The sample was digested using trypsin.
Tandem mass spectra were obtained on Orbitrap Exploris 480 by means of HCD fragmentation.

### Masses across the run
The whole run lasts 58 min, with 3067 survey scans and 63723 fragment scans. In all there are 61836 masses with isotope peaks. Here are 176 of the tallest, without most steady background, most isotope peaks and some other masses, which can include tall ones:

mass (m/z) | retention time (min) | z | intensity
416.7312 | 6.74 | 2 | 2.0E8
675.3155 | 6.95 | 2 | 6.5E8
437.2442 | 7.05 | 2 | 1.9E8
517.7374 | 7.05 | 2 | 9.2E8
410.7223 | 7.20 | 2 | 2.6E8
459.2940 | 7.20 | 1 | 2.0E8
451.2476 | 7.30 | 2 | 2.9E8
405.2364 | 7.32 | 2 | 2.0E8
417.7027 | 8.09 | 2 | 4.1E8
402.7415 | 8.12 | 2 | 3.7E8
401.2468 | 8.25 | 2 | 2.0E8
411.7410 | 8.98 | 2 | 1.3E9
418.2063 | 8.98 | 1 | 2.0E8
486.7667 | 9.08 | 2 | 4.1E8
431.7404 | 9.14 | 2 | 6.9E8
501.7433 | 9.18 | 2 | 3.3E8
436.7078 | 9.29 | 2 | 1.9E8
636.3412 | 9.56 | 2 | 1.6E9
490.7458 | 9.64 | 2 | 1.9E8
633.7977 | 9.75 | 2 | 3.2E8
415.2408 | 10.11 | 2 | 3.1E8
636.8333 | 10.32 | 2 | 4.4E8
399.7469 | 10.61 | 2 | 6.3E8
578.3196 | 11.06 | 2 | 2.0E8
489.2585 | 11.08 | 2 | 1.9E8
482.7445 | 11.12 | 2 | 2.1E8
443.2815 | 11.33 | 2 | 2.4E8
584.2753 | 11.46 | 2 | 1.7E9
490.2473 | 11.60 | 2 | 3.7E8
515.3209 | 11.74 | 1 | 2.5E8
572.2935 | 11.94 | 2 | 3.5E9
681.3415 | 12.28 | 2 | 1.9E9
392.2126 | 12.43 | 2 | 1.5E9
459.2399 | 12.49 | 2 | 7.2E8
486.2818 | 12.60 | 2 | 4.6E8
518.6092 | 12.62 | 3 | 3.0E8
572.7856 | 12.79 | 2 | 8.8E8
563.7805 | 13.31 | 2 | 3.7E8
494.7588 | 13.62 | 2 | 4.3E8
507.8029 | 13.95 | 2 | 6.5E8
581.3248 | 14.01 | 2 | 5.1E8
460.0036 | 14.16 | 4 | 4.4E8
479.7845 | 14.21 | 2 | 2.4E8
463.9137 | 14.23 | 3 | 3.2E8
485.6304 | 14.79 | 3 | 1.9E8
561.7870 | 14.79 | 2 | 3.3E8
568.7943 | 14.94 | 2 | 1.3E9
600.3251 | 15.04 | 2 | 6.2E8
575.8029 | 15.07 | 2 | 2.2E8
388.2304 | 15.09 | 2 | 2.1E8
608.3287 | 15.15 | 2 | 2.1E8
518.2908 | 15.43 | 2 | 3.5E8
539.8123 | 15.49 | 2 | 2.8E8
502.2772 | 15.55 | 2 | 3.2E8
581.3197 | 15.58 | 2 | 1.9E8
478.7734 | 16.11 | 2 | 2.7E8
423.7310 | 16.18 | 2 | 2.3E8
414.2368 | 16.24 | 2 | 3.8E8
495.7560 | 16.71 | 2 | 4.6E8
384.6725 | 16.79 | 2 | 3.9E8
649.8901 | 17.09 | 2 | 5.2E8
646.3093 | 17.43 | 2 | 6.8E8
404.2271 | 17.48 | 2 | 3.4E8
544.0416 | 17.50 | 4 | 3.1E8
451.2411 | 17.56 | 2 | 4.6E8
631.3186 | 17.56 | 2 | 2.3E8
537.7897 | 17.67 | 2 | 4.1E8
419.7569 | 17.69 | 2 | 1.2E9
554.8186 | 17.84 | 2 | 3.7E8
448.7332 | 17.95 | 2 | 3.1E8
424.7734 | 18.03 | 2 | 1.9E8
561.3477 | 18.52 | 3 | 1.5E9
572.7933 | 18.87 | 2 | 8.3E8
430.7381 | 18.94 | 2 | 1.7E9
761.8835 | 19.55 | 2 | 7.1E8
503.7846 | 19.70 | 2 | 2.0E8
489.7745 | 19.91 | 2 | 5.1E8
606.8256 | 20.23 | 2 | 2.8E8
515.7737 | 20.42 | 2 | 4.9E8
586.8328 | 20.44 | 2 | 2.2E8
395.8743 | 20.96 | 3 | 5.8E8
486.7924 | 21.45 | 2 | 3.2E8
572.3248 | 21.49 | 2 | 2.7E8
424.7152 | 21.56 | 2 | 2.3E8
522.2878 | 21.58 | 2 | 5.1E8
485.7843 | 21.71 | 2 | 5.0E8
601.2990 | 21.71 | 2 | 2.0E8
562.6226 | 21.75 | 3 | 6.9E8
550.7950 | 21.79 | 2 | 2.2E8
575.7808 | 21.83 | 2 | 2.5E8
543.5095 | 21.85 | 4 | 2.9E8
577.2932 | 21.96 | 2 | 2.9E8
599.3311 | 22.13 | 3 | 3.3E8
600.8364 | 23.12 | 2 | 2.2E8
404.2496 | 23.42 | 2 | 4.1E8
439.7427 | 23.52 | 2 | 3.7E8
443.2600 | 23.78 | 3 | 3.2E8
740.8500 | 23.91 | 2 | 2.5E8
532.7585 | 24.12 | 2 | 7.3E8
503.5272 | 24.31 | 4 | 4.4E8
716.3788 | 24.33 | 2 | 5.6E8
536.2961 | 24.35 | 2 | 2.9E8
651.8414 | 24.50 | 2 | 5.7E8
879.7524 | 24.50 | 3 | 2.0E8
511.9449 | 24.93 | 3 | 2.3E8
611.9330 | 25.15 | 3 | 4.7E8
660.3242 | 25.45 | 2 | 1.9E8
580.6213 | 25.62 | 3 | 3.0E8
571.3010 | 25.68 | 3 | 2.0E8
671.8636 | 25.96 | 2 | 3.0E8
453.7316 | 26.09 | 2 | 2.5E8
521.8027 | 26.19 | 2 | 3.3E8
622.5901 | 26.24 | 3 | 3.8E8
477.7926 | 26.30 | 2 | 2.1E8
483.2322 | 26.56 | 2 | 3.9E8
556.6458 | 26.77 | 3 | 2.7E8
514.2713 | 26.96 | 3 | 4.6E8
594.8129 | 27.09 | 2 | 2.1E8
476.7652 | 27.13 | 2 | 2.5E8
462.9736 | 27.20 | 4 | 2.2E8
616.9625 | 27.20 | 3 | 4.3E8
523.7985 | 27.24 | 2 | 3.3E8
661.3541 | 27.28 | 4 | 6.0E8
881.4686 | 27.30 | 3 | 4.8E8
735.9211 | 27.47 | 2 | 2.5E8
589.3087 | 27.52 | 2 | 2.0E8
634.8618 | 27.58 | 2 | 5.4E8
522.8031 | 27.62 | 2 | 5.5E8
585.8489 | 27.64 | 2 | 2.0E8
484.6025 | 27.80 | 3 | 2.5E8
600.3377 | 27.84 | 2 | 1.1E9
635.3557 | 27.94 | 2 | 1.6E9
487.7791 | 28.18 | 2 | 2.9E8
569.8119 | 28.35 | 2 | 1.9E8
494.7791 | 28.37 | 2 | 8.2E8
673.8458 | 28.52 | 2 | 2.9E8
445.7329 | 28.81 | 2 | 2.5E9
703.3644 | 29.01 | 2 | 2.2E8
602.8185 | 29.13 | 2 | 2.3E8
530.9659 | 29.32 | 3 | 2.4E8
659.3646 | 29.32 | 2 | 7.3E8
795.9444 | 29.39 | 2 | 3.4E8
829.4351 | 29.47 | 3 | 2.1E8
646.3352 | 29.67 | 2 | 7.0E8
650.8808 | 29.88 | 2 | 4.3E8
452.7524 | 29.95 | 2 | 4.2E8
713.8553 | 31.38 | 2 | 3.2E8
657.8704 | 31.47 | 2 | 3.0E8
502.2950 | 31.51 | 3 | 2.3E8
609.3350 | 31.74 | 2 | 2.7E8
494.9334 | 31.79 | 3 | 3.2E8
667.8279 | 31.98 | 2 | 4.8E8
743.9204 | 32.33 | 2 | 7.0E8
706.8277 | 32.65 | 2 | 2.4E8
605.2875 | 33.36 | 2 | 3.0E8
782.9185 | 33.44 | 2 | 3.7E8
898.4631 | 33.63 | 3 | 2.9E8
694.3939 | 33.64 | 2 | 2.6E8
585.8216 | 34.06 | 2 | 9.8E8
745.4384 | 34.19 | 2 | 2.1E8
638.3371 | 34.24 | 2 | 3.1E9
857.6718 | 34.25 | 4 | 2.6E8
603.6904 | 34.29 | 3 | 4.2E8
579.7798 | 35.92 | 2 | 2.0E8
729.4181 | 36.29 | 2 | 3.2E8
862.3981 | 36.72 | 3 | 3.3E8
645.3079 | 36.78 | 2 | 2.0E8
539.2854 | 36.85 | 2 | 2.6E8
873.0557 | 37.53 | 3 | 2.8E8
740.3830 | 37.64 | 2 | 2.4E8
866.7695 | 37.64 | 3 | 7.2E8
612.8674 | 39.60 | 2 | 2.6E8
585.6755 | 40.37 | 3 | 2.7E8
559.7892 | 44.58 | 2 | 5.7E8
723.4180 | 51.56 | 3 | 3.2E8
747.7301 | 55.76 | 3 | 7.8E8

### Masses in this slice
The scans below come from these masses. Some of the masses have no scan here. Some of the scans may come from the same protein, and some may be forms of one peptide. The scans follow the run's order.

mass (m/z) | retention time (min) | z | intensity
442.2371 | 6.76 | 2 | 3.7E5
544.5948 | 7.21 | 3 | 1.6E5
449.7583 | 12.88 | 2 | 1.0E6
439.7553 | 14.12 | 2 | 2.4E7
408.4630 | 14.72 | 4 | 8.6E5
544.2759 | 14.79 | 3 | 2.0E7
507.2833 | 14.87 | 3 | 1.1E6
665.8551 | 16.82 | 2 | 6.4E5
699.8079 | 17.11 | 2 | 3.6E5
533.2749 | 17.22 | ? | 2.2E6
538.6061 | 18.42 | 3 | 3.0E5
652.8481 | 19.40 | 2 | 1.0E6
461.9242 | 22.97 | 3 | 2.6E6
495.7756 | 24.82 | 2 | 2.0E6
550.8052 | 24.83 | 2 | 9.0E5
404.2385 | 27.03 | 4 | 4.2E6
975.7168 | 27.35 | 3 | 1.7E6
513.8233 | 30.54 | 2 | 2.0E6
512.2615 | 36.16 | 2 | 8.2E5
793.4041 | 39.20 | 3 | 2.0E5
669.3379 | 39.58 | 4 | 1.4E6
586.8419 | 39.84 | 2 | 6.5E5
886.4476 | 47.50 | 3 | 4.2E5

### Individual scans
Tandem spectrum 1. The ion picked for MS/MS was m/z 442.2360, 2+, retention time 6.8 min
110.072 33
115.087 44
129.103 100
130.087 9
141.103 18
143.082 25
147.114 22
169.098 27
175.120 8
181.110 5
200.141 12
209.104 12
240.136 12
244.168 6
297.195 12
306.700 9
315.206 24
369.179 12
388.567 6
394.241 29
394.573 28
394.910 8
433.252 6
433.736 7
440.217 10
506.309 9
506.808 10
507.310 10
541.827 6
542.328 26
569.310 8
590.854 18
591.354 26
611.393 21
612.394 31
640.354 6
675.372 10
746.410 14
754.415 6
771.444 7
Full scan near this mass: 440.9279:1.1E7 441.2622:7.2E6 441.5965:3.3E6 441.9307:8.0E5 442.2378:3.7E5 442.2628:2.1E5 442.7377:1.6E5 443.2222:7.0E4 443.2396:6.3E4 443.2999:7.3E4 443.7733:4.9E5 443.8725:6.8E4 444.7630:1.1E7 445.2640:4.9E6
Fragment matches: 147.11 -> y1+, 315.21 -> y3+, 591.35 -> y5+, 754.42 -> y6+, 129.10 -> y1-H2O+, 130.09 -> y1-NH3+, 200.14 -> y2-H2O+, 297.20 -> y3-H2O+
Ranked matches: {"EYYLPAK": "80%", "anything else": "20%"}

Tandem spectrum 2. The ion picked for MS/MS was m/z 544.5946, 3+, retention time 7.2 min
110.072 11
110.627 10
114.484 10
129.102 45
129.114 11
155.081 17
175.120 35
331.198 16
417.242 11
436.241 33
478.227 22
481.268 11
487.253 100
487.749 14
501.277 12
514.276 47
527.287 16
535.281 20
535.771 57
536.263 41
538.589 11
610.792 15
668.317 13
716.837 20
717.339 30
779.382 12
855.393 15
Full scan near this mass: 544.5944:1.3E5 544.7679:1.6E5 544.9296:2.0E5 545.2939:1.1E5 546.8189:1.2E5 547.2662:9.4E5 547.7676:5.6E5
Fragment matches: 175.12 -> y1+, 514.28 -> y5+, 779.38 -> y8+, 610.79 -> y13++, 668.32 -> y14++, 716.84 -> y15++, 478.23 -> y15+++, 538.59 -> prec-H2O+++, 110.07 -> immonium H, 129.11 -> immonium R, 717.34 -> y15++ M+1
Ranked matches: {"QAPDGQAGQAGHPGQGR": "90%"}

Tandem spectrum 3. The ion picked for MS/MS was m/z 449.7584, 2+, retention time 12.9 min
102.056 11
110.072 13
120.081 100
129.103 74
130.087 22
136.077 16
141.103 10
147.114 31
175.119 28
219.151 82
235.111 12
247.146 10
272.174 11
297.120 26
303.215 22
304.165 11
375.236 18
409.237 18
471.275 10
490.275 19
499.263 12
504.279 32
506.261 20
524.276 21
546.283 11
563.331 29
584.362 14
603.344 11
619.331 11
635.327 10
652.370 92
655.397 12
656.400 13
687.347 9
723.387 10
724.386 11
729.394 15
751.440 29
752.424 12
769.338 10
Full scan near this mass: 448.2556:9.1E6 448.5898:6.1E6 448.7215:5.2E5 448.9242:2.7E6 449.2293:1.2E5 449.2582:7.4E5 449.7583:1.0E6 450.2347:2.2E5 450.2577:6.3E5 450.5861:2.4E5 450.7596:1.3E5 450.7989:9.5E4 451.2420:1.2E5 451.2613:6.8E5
Fragment matches: 147.11 -> y1+, 524.28 -> y4+, 652.37 -> y5+, 751.44 -> y6+, 247.15 -> b2+, 490.28 -> b4+, 129.10 -> y1-H2O+, 130.09 -> y1-NH3+, 506.26 -> y4-H2O+, 635.33 -> b5-H2O+, 219.15 -> a2+, 120.08 -> immonium F, 136.08 -> immonium Y
Ranked matches: {"FVKDYVK": "90%"}

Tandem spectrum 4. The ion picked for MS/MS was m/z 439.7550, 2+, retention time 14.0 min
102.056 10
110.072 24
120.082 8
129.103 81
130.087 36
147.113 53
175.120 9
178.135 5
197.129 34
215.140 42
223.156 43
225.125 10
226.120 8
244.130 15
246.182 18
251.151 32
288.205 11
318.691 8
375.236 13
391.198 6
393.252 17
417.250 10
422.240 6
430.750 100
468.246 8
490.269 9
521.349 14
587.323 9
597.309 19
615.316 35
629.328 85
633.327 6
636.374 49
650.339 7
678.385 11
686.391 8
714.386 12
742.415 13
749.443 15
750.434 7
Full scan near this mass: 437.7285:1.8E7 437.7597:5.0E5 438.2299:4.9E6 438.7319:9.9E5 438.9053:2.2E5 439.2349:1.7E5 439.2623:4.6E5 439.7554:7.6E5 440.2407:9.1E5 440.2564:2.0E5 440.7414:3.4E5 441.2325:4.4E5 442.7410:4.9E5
Fragment matches: 147.11 -> y1+, 246.18 -> y2+, 393.25 -> y3+, 521.35 -> y4+, 636.37 -> y5+, 318.69 -> y5++, 375.24 -> y6++, 633.33 -> b5+, 129.10 -> y1-H2O+, 130.09 -> y1-NH3+, 225.13 -> b2-H2O+, 468.25 -> b4-H2O+, 615.32 -> b5-H2O+, 714.39 -> b6-H2O+, 102.06 -> a1+, 215.14 -> a2+, 430.75 -> prec-H2O++, 244.13 -> DK internal, 391.20 -> DKF internal, 490.27 -> DKFV internal, 120.08 -> immonium F
Ranked matches: {"EIDKFVK": "99%"}

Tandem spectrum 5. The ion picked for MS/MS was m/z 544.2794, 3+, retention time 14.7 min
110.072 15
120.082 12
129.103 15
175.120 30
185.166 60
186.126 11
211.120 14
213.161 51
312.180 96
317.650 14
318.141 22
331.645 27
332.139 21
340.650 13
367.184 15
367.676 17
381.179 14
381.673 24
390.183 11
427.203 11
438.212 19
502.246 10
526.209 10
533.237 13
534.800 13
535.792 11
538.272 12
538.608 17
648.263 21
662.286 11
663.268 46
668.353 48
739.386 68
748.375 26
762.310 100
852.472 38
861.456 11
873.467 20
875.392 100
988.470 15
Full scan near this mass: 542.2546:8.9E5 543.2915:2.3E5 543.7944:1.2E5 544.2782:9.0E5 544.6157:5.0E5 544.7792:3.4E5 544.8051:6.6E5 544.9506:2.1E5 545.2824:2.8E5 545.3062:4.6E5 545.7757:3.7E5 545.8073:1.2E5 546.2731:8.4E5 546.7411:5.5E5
Fragment matches: 175.12 -> y1+, 312.18 -> y2+, 427.20 -> y3+, 668.35 -> y6+, 739.39 -> y7+, 852.47 -> y8+, 340.65 -> b6++, 390.18 -> b7++, 535.79 -> y10-H2O++, 526.21 -> b5-NH3+, 662.29 -> b6-H2O+, 663.27 -> b6-NH3+, 331.65 -> b6-H2O++, 332.14 -> b6-NH3++, 381.18 -> b7-H2O++, 381.67 -> b7-NH3++, 438.21 -> b8-NH3++, 502.25 -> b10-NH3++, 538.27 -> prec-H2O+++, 538.61 -> prec-NH3+++, 185.17 -> VL-CO internal, 213.16 -> VL internal, 110.07 -> immonium H
Ranked matches: {"QGGHYHVLAGAIDHR": "99%"}

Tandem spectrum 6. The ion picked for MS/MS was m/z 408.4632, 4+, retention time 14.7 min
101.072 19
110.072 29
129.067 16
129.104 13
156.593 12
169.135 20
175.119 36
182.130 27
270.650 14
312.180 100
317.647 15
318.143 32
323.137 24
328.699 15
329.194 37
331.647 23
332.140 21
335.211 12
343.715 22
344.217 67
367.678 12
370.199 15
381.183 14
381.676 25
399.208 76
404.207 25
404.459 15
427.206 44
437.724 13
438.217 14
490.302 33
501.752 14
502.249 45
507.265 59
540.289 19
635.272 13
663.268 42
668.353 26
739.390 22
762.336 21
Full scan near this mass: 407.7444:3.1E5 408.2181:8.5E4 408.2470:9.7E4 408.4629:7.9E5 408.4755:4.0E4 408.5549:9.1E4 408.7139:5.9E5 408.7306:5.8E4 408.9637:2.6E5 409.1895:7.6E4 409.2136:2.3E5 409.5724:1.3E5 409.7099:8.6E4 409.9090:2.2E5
Same neutral mass as scan 5, in a different charge state and at about the same time. Recurring here: that scan's y1+, y2+, y3+, y6+ and y7+.
Fragment matches: 175.12 -> y1+, 312.18 -> y2+, 156.59 -> y2++, 427.21 -> y3+, 540.29 -> y4+, 270.65 -> y4++, 668.35 -> y6+, 739.39 -> y7+, 370.20 -> y7++, 663.27 -> b6-NH3+, 331.65 -> b6-H2O++, 332.14 -> b6-NH3++, 762.34 -> b7-NH3+, 381.18 -> b7-H2O++, 381.68 -> b7-NH3++, 437.72 -> b8-H2O++, 438.22 -> b8-NH3++, 501.75 -> b10-H2O++, 502.25 -> b10-NH3++, 101.07 -> a1+, 404.21 -> prec-NH3++++, 129.07 -> AG internal, 110.07 -> immonium H, 404.46 -> prec-NH3++++ M+1
Ranked matches: {"QGGHYHVLAGAIDHR": "90%"}

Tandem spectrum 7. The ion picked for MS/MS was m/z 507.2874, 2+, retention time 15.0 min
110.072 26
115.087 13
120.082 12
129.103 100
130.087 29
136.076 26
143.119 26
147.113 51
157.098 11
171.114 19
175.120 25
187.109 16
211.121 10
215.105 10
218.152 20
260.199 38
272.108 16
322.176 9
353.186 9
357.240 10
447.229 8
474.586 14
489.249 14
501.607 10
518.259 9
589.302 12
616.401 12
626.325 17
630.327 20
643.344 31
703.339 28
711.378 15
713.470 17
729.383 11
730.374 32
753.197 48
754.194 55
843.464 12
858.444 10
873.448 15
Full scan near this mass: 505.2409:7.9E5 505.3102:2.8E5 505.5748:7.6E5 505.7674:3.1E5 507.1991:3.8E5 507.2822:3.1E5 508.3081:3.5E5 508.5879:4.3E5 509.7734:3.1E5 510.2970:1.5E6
Fragment matches: 147.11 -> y1+, 218.15 -> y2+, 643.34 -> y6+, 322.18 -> y6++, 730.37 -> y7+, 843.46 -> y8+, 171.11 -> b2+, 129.10 -> y1-H2O+, 130.09 -> y1-NH3+, 626.33 -> y6-NH3+, 143.12 -> a2+
Ranked matches: {"VAISPVNDAK": "90%"}

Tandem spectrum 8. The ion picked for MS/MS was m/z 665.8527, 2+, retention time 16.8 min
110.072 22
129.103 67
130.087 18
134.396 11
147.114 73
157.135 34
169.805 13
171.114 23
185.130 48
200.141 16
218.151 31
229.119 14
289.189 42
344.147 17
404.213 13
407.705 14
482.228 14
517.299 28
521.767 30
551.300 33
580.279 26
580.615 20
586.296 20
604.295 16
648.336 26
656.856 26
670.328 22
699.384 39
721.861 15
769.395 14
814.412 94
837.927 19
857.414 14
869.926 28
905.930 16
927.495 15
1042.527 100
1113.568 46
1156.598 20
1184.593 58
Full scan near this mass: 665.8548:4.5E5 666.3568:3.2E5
Fragment matches: 147.11 -> y1+, 218.15 -> y2+, 289.19 -> y3+, 404.21 -> y4+, 517.30 -> y5+, 586.30 -> b6+, 699.38 -> b7+, 814.41 -> b8+, 407.71 -> b8++, 927.50 -> b9+, 1042.53 -> b10+, 521.77 -> b10++, 1113.57 -> b11+, 1184.59 -> b12+, 129.10 -> y1-H2O+, 130.09 -> y1-NH3+, 200.14 -> y2-H2O+, 1156.60 -> a12+, 656.86 -> prec-H2O++, 157.14 -> AI-CO internal, 185.13 -> AI internal, 229.12 -> ID internal, 344.15 -> DLD internal
Ranked matches: {"GRETAAIDLDAAK": "99%"}

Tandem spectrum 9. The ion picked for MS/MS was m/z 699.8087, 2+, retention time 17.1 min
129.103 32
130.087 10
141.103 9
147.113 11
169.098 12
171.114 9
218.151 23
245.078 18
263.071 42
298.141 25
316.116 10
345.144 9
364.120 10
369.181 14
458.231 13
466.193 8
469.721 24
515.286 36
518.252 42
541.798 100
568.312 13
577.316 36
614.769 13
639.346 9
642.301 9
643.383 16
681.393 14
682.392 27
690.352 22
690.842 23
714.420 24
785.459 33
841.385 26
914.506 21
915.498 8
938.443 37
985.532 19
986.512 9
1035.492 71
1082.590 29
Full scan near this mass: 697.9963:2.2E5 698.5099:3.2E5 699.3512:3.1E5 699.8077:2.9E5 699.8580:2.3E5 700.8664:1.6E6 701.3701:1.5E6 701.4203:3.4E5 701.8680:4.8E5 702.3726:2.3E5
Fragment matches: 841.39 -> y6+, 938.44 -> y7+, 469.72 -> y7++, 1035.49 -> y8+, 518.25 -> y8++, 263.07 -> b2+, 364.12 -> b3+
Ranked matches: {"M[Oxidation]DTPPPYYENR": "90%"}

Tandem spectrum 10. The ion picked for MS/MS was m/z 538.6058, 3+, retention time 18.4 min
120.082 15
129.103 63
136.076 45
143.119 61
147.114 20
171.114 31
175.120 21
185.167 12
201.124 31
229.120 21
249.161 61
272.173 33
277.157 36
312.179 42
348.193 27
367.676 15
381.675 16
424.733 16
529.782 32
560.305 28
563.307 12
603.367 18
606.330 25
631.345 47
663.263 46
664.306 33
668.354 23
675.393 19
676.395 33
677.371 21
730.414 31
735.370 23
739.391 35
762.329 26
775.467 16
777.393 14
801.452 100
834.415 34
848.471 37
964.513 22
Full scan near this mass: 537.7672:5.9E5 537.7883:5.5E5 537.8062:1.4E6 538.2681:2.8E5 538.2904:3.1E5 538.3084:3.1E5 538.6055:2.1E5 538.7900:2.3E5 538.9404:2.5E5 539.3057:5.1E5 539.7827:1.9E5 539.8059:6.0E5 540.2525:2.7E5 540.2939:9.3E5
Against scan 5, the neutral mass is about 17.02 Da lighter. Recurring here: scan 5's y1+, y2+, y6+ and y7+. Shifted by that mass, divided by the ion's charge: that scan's b7++ to 381.68.
Fragment matches: 175.12 -> y1+, 312.18 -> y2+, 668.35 -> y6+, 739.39 -> y7+, 663.26 -> b6+, 762.33 -> b7+, 381.68 -> b7++, 136.08 -> immonium Y
Ranked matches: {"[Gln->pyro-Glu]-QGGHYHVLAGAIDHR": "90%"}

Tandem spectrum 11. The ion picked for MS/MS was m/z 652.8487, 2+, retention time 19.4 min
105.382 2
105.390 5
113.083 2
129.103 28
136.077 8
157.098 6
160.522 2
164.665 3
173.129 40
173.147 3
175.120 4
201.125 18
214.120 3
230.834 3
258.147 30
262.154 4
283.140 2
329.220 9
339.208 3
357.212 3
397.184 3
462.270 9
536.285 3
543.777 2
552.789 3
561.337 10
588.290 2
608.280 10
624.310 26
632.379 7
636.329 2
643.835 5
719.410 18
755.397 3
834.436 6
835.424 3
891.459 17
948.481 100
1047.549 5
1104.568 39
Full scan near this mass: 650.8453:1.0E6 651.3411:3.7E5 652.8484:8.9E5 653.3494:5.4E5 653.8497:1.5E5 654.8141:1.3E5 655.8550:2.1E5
Fragment matches: 175.12 -> y1+, 262.15 -> y2+, 462.27 -> y4+, 561.34 -> y5+, 632.38 -> y6+, 719.41 -> y7+, 834.44 -> y8+, 891.46 -> y9+, 948.48 -> y10+, 1047.55 -> y11+, 1104.57 -> y12+, 552.79 -> y12++, 201.13 -> b2+, 258.15 -> b3+, 357.21 -> b4+, 339.21 -> b4-H2O+, 173.13 -> a2+, 329.22 -> a4+, 129.10 -> GV-CO internal, 157.10 -> GV internal, 214.12 -> GVG internal
Ranked matches: {"SIGVGGDSAVTVSR": "99%"}

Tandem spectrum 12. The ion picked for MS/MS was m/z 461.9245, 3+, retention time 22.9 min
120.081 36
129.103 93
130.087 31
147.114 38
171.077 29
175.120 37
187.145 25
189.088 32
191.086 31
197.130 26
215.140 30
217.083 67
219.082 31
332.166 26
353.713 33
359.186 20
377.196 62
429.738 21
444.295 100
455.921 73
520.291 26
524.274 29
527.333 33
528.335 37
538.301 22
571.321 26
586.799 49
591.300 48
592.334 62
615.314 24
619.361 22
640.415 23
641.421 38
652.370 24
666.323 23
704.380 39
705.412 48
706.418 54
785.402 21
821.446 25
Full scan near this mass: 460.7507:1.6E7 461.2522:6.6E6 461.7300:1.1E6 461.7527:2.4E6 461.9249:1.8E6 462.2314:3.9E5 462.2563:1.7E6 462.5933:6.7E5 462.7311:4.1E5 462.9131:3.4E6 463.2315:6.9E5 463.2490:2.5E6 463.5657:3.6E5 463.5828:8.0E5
Compared with scan 3, the neutral mass is about 485.25 Da heavier. Shared peaks include that scan's y1+, y4+ and y5+.
Fragment matches: 147.11 -> y1+, 524.27 -> y4+, 652.37 -> y5+, 571.32 -> y9++, 129.10 -> y1-H2O+, 130.09 -> y1-NH3+, 615.31 -> b5-H2O+, 215.14 -> a2+, 455.92 -> prec-H2O+++, 120.08 -> immonium F
Ranked matches: {"EIDKFVKDYVK": "90%"}

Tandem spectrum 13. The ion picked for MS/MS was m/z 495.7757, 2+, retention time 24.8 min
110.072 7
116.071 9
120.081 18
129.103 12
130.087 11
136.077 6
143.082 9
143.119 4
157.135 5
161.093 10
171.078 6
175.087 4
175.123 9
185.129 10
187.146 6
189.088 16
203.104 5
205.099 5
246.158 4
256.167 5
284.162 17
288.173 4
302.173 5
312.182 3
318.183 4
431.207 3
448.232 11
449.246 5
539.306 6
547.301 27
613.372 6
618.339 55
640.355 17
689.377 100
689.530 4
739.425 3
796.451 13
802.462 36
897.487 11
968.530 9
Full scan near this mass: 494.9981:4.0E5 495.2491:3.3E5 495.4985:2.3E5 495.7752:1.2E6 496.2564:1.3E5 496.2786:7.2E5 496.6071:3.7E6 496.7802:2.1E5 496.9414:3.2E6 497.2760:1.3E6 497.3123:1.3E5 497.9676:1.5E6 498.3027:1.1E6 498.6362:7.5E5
Fragment matches: -
Ranked matches: no reliable match
Several fragments fit a peptide of similar m/z: TTGFLATGVTNIHR (3+), giving 203.10 -> b2+, 539.31 -> y4+, 640.36 -> y5+, 739.43 -> y6+, 897.49 -> y8+, 968.53 -> y9+

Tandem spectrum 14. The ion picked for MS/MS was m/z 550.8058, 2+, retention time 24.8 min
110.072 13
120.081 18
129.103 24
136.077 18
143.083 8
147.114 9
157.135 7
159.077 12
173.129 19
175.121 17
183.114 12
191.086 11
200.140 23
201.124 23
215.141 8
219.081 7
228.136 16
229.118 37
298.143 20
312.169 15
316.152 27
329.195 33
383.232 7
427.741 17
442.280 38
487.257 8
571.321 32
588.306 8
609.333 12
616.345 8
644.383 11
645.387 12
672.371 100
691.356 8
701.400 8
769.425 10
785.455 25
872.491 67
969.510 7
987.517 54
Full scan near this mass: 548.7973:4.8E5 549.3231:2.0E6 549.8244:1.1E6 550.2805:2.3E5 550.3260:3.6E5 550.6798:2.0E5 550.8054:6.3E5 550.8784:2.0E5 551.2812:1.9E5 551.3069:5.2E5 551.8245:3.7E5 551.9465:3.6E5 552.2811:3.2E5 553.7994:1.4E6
Fragment matches: 175.12 -> y1+, 329.20 -> y3+, 442.28 -> y4+, 571.32 -> y5+, 672.37 -> y6+, 785.46 -> y7+, 872.49 -> y8+, 987.52 -> y9+, 229.12 -> b2+, 316.15 -> b3+, 312.17 -> y3-NH3+, 427.74 -> y8-H2O++, 969.51 -> y9-H2O+, 298.14 -> b3-H2O+, 201.12 -> a2+, 215.14 -> LT internal
Ranked matches: {"IDSLTELPGR": "99%"}

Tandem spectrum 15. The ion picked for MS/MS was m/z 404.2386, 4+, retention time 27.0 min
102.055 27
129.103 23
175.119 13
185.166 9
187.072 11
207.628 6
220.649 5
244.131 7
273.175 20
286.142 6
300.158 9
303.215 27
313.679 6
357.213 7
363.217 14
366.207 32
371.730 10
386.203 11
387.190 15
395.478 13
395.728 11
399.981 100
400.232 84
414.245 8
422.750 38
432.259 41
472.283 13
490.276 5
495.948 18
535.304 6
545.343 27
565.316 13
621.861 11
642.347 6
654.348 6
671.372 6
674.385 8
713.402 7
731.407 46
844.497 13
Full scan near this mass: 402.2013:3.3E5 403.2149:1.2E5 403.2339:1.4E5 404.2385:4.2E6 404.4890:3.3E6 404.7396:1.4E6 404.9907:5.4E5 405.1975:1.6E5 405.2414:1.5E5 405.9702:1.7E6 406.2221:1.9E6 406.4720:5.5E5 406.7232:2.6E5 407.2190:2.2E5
Fragment matches: -
Ranked matches: no confident match

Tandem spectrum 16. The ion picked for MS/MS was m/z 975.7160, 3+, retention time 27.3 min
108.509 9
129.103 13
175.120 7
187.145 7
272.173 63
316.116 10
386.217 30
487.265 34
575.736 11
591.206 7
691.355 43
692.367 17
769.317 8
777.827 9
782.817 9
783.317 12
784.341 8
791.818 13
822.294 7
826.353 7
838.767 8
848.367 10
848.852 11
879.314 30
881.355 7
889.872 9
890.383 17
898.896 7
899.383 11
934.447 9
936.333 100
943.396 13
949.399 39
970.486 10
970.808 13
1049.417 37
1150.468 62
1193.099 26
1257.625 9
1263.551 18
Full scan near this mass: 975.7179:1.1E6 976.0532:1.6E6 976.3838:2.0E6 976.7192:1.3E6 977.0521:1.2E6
Fragment matches: -
Ranked matches: not identified

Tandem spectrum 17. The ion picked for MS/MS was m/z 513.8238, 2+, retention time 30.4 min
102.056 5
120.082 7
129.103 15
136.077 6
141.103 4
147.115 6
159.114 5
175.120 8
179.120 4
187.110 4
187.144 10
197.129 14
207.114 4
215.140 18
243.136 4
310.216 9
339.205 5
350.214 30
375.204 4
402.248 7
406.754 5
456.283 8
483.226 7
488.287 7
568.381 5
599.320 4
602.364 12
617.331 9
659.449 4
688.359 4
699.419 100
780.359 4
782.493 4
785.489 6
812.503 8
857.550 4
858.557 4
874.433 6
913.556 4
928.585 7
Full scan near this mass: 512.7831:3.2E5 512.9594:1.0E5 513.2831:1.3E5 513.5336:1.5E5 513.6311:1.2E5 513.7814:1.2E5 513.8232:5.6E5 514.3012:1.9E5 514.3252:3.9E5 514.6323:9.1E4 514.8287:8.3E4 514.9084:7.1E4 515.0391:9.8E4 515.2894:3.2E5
Fragment matches: 175.12 -> y1+, 402.25 -> y4+, 602.36 -> y6+, 699.42 -> y7+, 350.21 -> y7++, 812.50 -> y8+, 406.75 -> y8++, 913.56 -> y9+, 215.14 -> b2+, 197.13 -> b2-H2O+, 310.22 -> b3-H2O+, 187.14 -> a2+
Ranked matches: {"LTIPSLGVAR": "99%"}
Probably mixed in: KLNVLVDAAELEAR (3+), giving 375.20 -> y3+, 488.29 -> y4+, 568.38 -> b5+, 617.33 -> y5+, 874.43 -> y8+

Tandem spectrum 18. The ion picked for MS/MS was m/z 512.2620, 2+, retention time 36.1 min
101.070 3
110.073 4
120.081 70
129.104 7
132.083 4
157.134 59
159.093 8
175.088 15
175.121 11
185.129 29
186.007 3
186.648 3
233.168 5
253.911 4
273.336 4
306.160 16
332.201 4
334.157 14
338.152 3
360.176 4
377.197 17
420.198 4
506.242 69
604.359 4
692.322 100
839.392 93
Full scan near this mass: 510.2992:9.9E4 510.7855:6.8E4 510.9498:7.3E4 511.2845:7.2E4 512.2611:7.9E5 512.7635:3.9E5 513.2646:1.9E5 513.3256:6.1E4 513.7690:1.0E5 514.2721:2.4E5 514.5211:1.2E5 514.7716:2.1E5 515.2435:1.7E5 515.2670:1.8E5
Fragment matches: 175.12 -> y1+, 377.20 -> y3+, 506.24 -> y4+, 692.32 -> y5+, 839.39 -> y6+, 420.20 -> y6++, 185.13 -> b2+, 332.20 -> b3+, 360.18 -> y3-NH3+, 338.15 -> y5-NH3++, 157.13 -> a2+, 306.16 -> FW-CO internal, 334.16 -> FW internal, 120.08 -> immonium F, 159.09 -> immonium W
Ranked matches: {"ALFWEMAR": "99%"}

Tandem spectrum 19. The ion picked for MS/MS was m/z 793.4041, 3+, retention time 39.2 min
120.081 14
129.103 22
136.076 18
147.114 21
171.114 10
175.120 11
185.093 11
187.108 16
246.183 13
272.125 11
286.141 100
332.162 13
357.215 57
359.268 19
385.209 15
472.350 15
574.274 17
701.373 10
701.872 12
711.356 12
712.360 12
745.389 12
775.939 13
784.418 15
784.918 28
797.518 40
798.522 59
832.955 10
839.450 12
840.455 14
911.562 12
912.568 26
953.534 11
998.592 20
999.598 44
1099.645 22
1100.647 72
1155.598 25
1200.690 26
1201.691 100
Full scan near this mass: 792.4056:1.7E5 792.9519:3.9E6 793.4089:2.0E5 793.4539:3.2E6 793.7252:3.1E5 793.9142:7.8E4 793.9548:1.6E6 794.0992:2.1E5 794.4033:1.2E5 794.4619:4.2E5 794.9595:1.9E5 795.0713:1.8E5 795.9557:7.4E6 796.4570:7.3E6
Fragment matches: -
Ranked matches: none found
Several fragments fit a peptide of similar m/z: LGDVTTSNPLDILVK (2+), giving 147.11 -> y1+, 171.11 -> b2+, 246.18 -> y2+, 286.14 -> b3+, 359.27 -> y3+, 385.21 -> b4+, 472.35 -> y4+, 797.52 -> y7+, 911.56 -> y8+, 998.59 -> y9+, 1200.69 -> y11+

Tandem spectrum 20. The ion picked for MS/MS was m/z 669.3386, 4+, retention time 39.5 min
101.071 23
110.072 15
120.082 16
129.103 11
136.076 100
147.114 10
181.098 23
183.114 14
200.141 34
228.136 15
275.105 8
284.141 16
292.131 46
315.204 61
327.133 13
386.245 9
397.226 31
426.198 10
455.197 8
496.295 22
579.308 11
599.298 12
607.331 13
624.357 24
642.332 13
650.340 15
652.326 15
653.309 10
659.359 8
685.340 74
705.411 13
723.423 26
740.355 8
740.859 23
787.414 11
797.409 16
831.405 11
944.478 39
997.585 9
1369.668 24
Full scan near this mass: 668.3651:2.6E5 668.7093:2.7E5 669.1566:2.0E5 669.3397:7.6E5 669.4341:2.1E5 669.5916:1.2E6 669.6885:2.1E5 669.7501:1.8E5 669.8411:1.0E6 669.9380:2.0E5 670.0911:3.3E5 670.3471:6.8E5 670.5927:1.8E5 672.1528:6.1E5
Fragment matches: 147.11 -> y1+, 650.34 -> y6+, 797.41 -> y7+, 944.48 -> y8+, 1369.67 -> y12+, 685.34 -> y12++, 228.14 -> b2+, 624.36 -> b5+, 723.42 -> b6+, 129.10 -> y1-H2O+, 740.86 -> y13-NH3++, 607.33 -> b5-NH3+, 705.41 -> b6-H2O+, 101.07 -> a1+, 200.14 -> a2+, 284.14 -> PW internal, 292.13 -> YQ internal, 327.13 -> PDN internal, 397.23 -> PWL internal, 426.20 -> PDNV internal, 455.20 -> YQY internal, 496.30 -> VPWL internal, 659.36 -> PWLVY internal, 787.41 -> PWLVYQ internal, 110.07 -> immonium H, 120.08 -> immonium F, 136.08 -> immonium Y
Ranked matches: {"QVPWLVYQYQPDNVFFSHAAHK": "90%"}

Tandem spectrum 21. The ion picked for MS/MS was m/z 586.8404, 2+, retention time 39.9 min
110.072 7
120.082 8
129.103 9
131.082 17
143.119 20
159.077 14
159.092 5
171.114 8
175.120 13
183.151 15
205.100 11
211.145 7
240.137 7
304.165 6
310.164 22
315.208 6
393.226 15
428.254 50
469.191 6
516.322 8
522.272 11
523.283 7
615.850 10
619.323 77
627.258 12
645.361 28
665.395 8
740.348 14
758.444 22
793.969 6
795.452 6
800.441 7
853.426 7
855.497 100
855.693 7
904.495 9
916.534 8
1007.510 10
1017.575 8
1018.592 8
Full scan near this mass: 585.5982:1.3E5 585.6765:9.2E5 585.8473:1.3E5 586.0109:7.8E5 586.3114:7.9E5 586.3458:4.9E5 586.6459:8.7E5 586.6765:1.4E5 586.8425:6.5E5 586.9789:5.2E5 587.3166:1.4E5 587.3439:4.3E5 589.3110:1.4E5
Fragment matches: 175.12 -> y1+, 304.17 -> y2+, 516.32 -> y4+, 645.36 -> y5+, 758.44 -> y6+, 855.50 -> y7+, 428.25 -> y7++, 205.10 -> b2+, 120.08 -> immonium F
Ranked matches: {"FGIPLEVLER": "99%"}
Probably mixed in: SAAMEHILATLPEFAR (3+), giving 159.08 -> b2+, 393.23 -> y3+, 522.27 -> y4+, 619.32 -> y5+, 627.26 -> b6+, 740.35 -> b7+, 853.43 -> b8+, 904.50 -> y8+, 1017.58 -> y9+

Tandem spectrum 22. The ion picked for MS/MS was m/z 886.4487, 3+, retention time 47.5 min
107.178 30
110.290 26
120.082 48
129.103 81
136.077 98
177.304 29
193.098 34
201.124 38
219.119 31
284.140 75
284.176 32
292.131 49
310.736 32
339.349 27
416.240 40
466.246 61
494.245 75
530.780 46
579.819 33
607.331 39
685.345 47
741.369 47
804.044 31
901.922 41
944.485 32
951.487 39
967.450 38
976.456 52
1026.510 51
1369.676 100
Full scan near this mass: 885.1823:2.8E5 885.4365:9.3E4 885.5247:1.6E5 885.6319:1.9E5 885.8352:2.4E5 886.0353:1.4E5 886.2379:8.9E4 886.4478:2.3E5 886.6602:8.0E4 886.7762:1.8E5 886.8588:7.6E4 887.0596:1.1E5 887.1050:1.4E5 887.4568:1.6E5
Relative to scan 20, the neutral mass is about 17.00 Da lighter. The peaks in common include scan 20's y8+, y12+ and y12++.
Fragment matches: 284.18 -> y2+, 944.49 -> y8+, 1369.68 -> y12+, 685.35 -> y12++, 976.46 -> y16++, 494.25 -> b4+, 607.33 -> b5+, 129.10 -> y1-H2O+, 193.10 -> b2-H2O+, 284.14 -> PW internal, 292.13 -> YQ internal, 120.08 -> immonium F, 136.08 -> immonium Y
Ranked matches: {"[Gln->pyro-Glu]-QVPWLVYQYQPDNVFFSHAAHK": "90%"}

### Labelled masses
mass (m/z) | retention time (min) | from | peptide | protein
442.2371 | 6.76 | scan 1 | EYYLPAK (uncertain) | -
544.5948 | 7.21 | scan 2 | QAPDGQAGQAGHPGQGR | Sensory/regulatory protein RpfC (A0A4P6HIT3)
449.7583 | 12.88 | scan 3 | FVKDYVK | Cytochrome C (A0A4P6HKQ0)
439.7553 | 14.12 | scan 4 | EIDKFVK | Cytochrome C (A0A4P6HKQ0)
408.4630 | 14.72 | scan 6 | QGGHYHVLAGAIDHR | Hydantoinase (A0A4V0YRC7)
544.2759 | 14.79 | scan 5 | QGGHYHVLAGAIDHR | Hydantoinase (A0A4V0YRC7)
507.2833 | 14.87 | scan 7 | VAISPVNDAK | Sensory/regulatory protein RpfC (A0A4P6HIT3)
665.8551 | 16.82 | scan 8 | GRETAAIDLDAAK | Hydantoinase (A0A4V0YRC7)
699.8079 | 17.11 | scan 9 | M[Oxidation]DTPPPYYENR | Cytochrome C (A0A4P6HKQ0)
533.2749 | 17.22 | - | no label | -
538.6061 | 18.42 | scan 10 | [Gln->pyro-Glu]-QGGHYHVLAGAIDHR | Hydantoinase (A0A4V0YRC7)
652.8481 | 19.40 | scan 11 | SIGVGGDSAVTVSR | Hydantoinase (A0A4V0YRC7)
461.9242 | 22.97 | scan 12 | EIDKFVKDYVK | Cytochrome C (A0A4P6HKQ0)
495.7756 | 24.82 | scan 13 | no label | -
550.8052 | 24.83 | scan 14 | IDSLTELPGR | diguanylate cyclase (A0A4P6HNB5)
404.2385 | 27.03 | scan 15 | no label | -
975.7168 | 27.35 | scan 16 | no label | -
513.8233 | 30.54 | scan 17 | LTIPSLGVAR | Hydantoinase (A0A4V0YRC7)
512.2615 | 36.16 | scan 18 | ALFWEMAR | diguanylate cyclase (A0A4P6HNB5)
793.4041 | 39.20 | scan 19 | no label | -
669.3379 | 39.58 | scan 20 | QVPWLVYQYQPDNVFFSHAAHK | Cytochrome C (A0A4P6HKQ0)
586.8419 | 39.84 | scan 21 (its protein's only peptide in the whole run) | FGIPLEVLER | LysM domain-containing protein (A0A4P6HHD6) (rests on one peptide)
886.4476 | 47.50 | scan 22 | [Gln->pyro-Glu]-QVPWLVYQYQPDNVFFSHAAHK | Cytochrome C (A0A4P6HKQ0)

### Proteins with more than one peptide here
- Scans 2 and 7: 2 peptides of Sensory/regulatory protein RpfC (C3Y92_06955, A0A4P6HIT3, Solidesulfovibrio carbinolicus). These scans cover residues 426-435 and 1144-1160 of its 1499 residues.
- Scans 3, 4, 9, 12, 20 and 22: 5 peptides of Cytochrome C (C3Y92_08220, A0A4P6HKQ0, Solidesulfovibrio carbinolicus). These scans cover residues 98-108, 112-133 and 147-157 of its 189 residues.
- Scans 5, 6, 8, 10, 11 and 17: 4 peptides of Hydantoinase (C3Y92_19700, A0A4V0YRC7, Solidesulfovibrio carbinolicus). These scans cover residues 94-121, 299-312 and 472-481 of its 559 residues.
- Scans 14 and 18: 2 peptides of diguanylate cyclase (C3Y92_16435, A0A4P6HNB5, Solidesulfovibrio carbinolicus). These scans cover residues 354-371 of its 517 residues.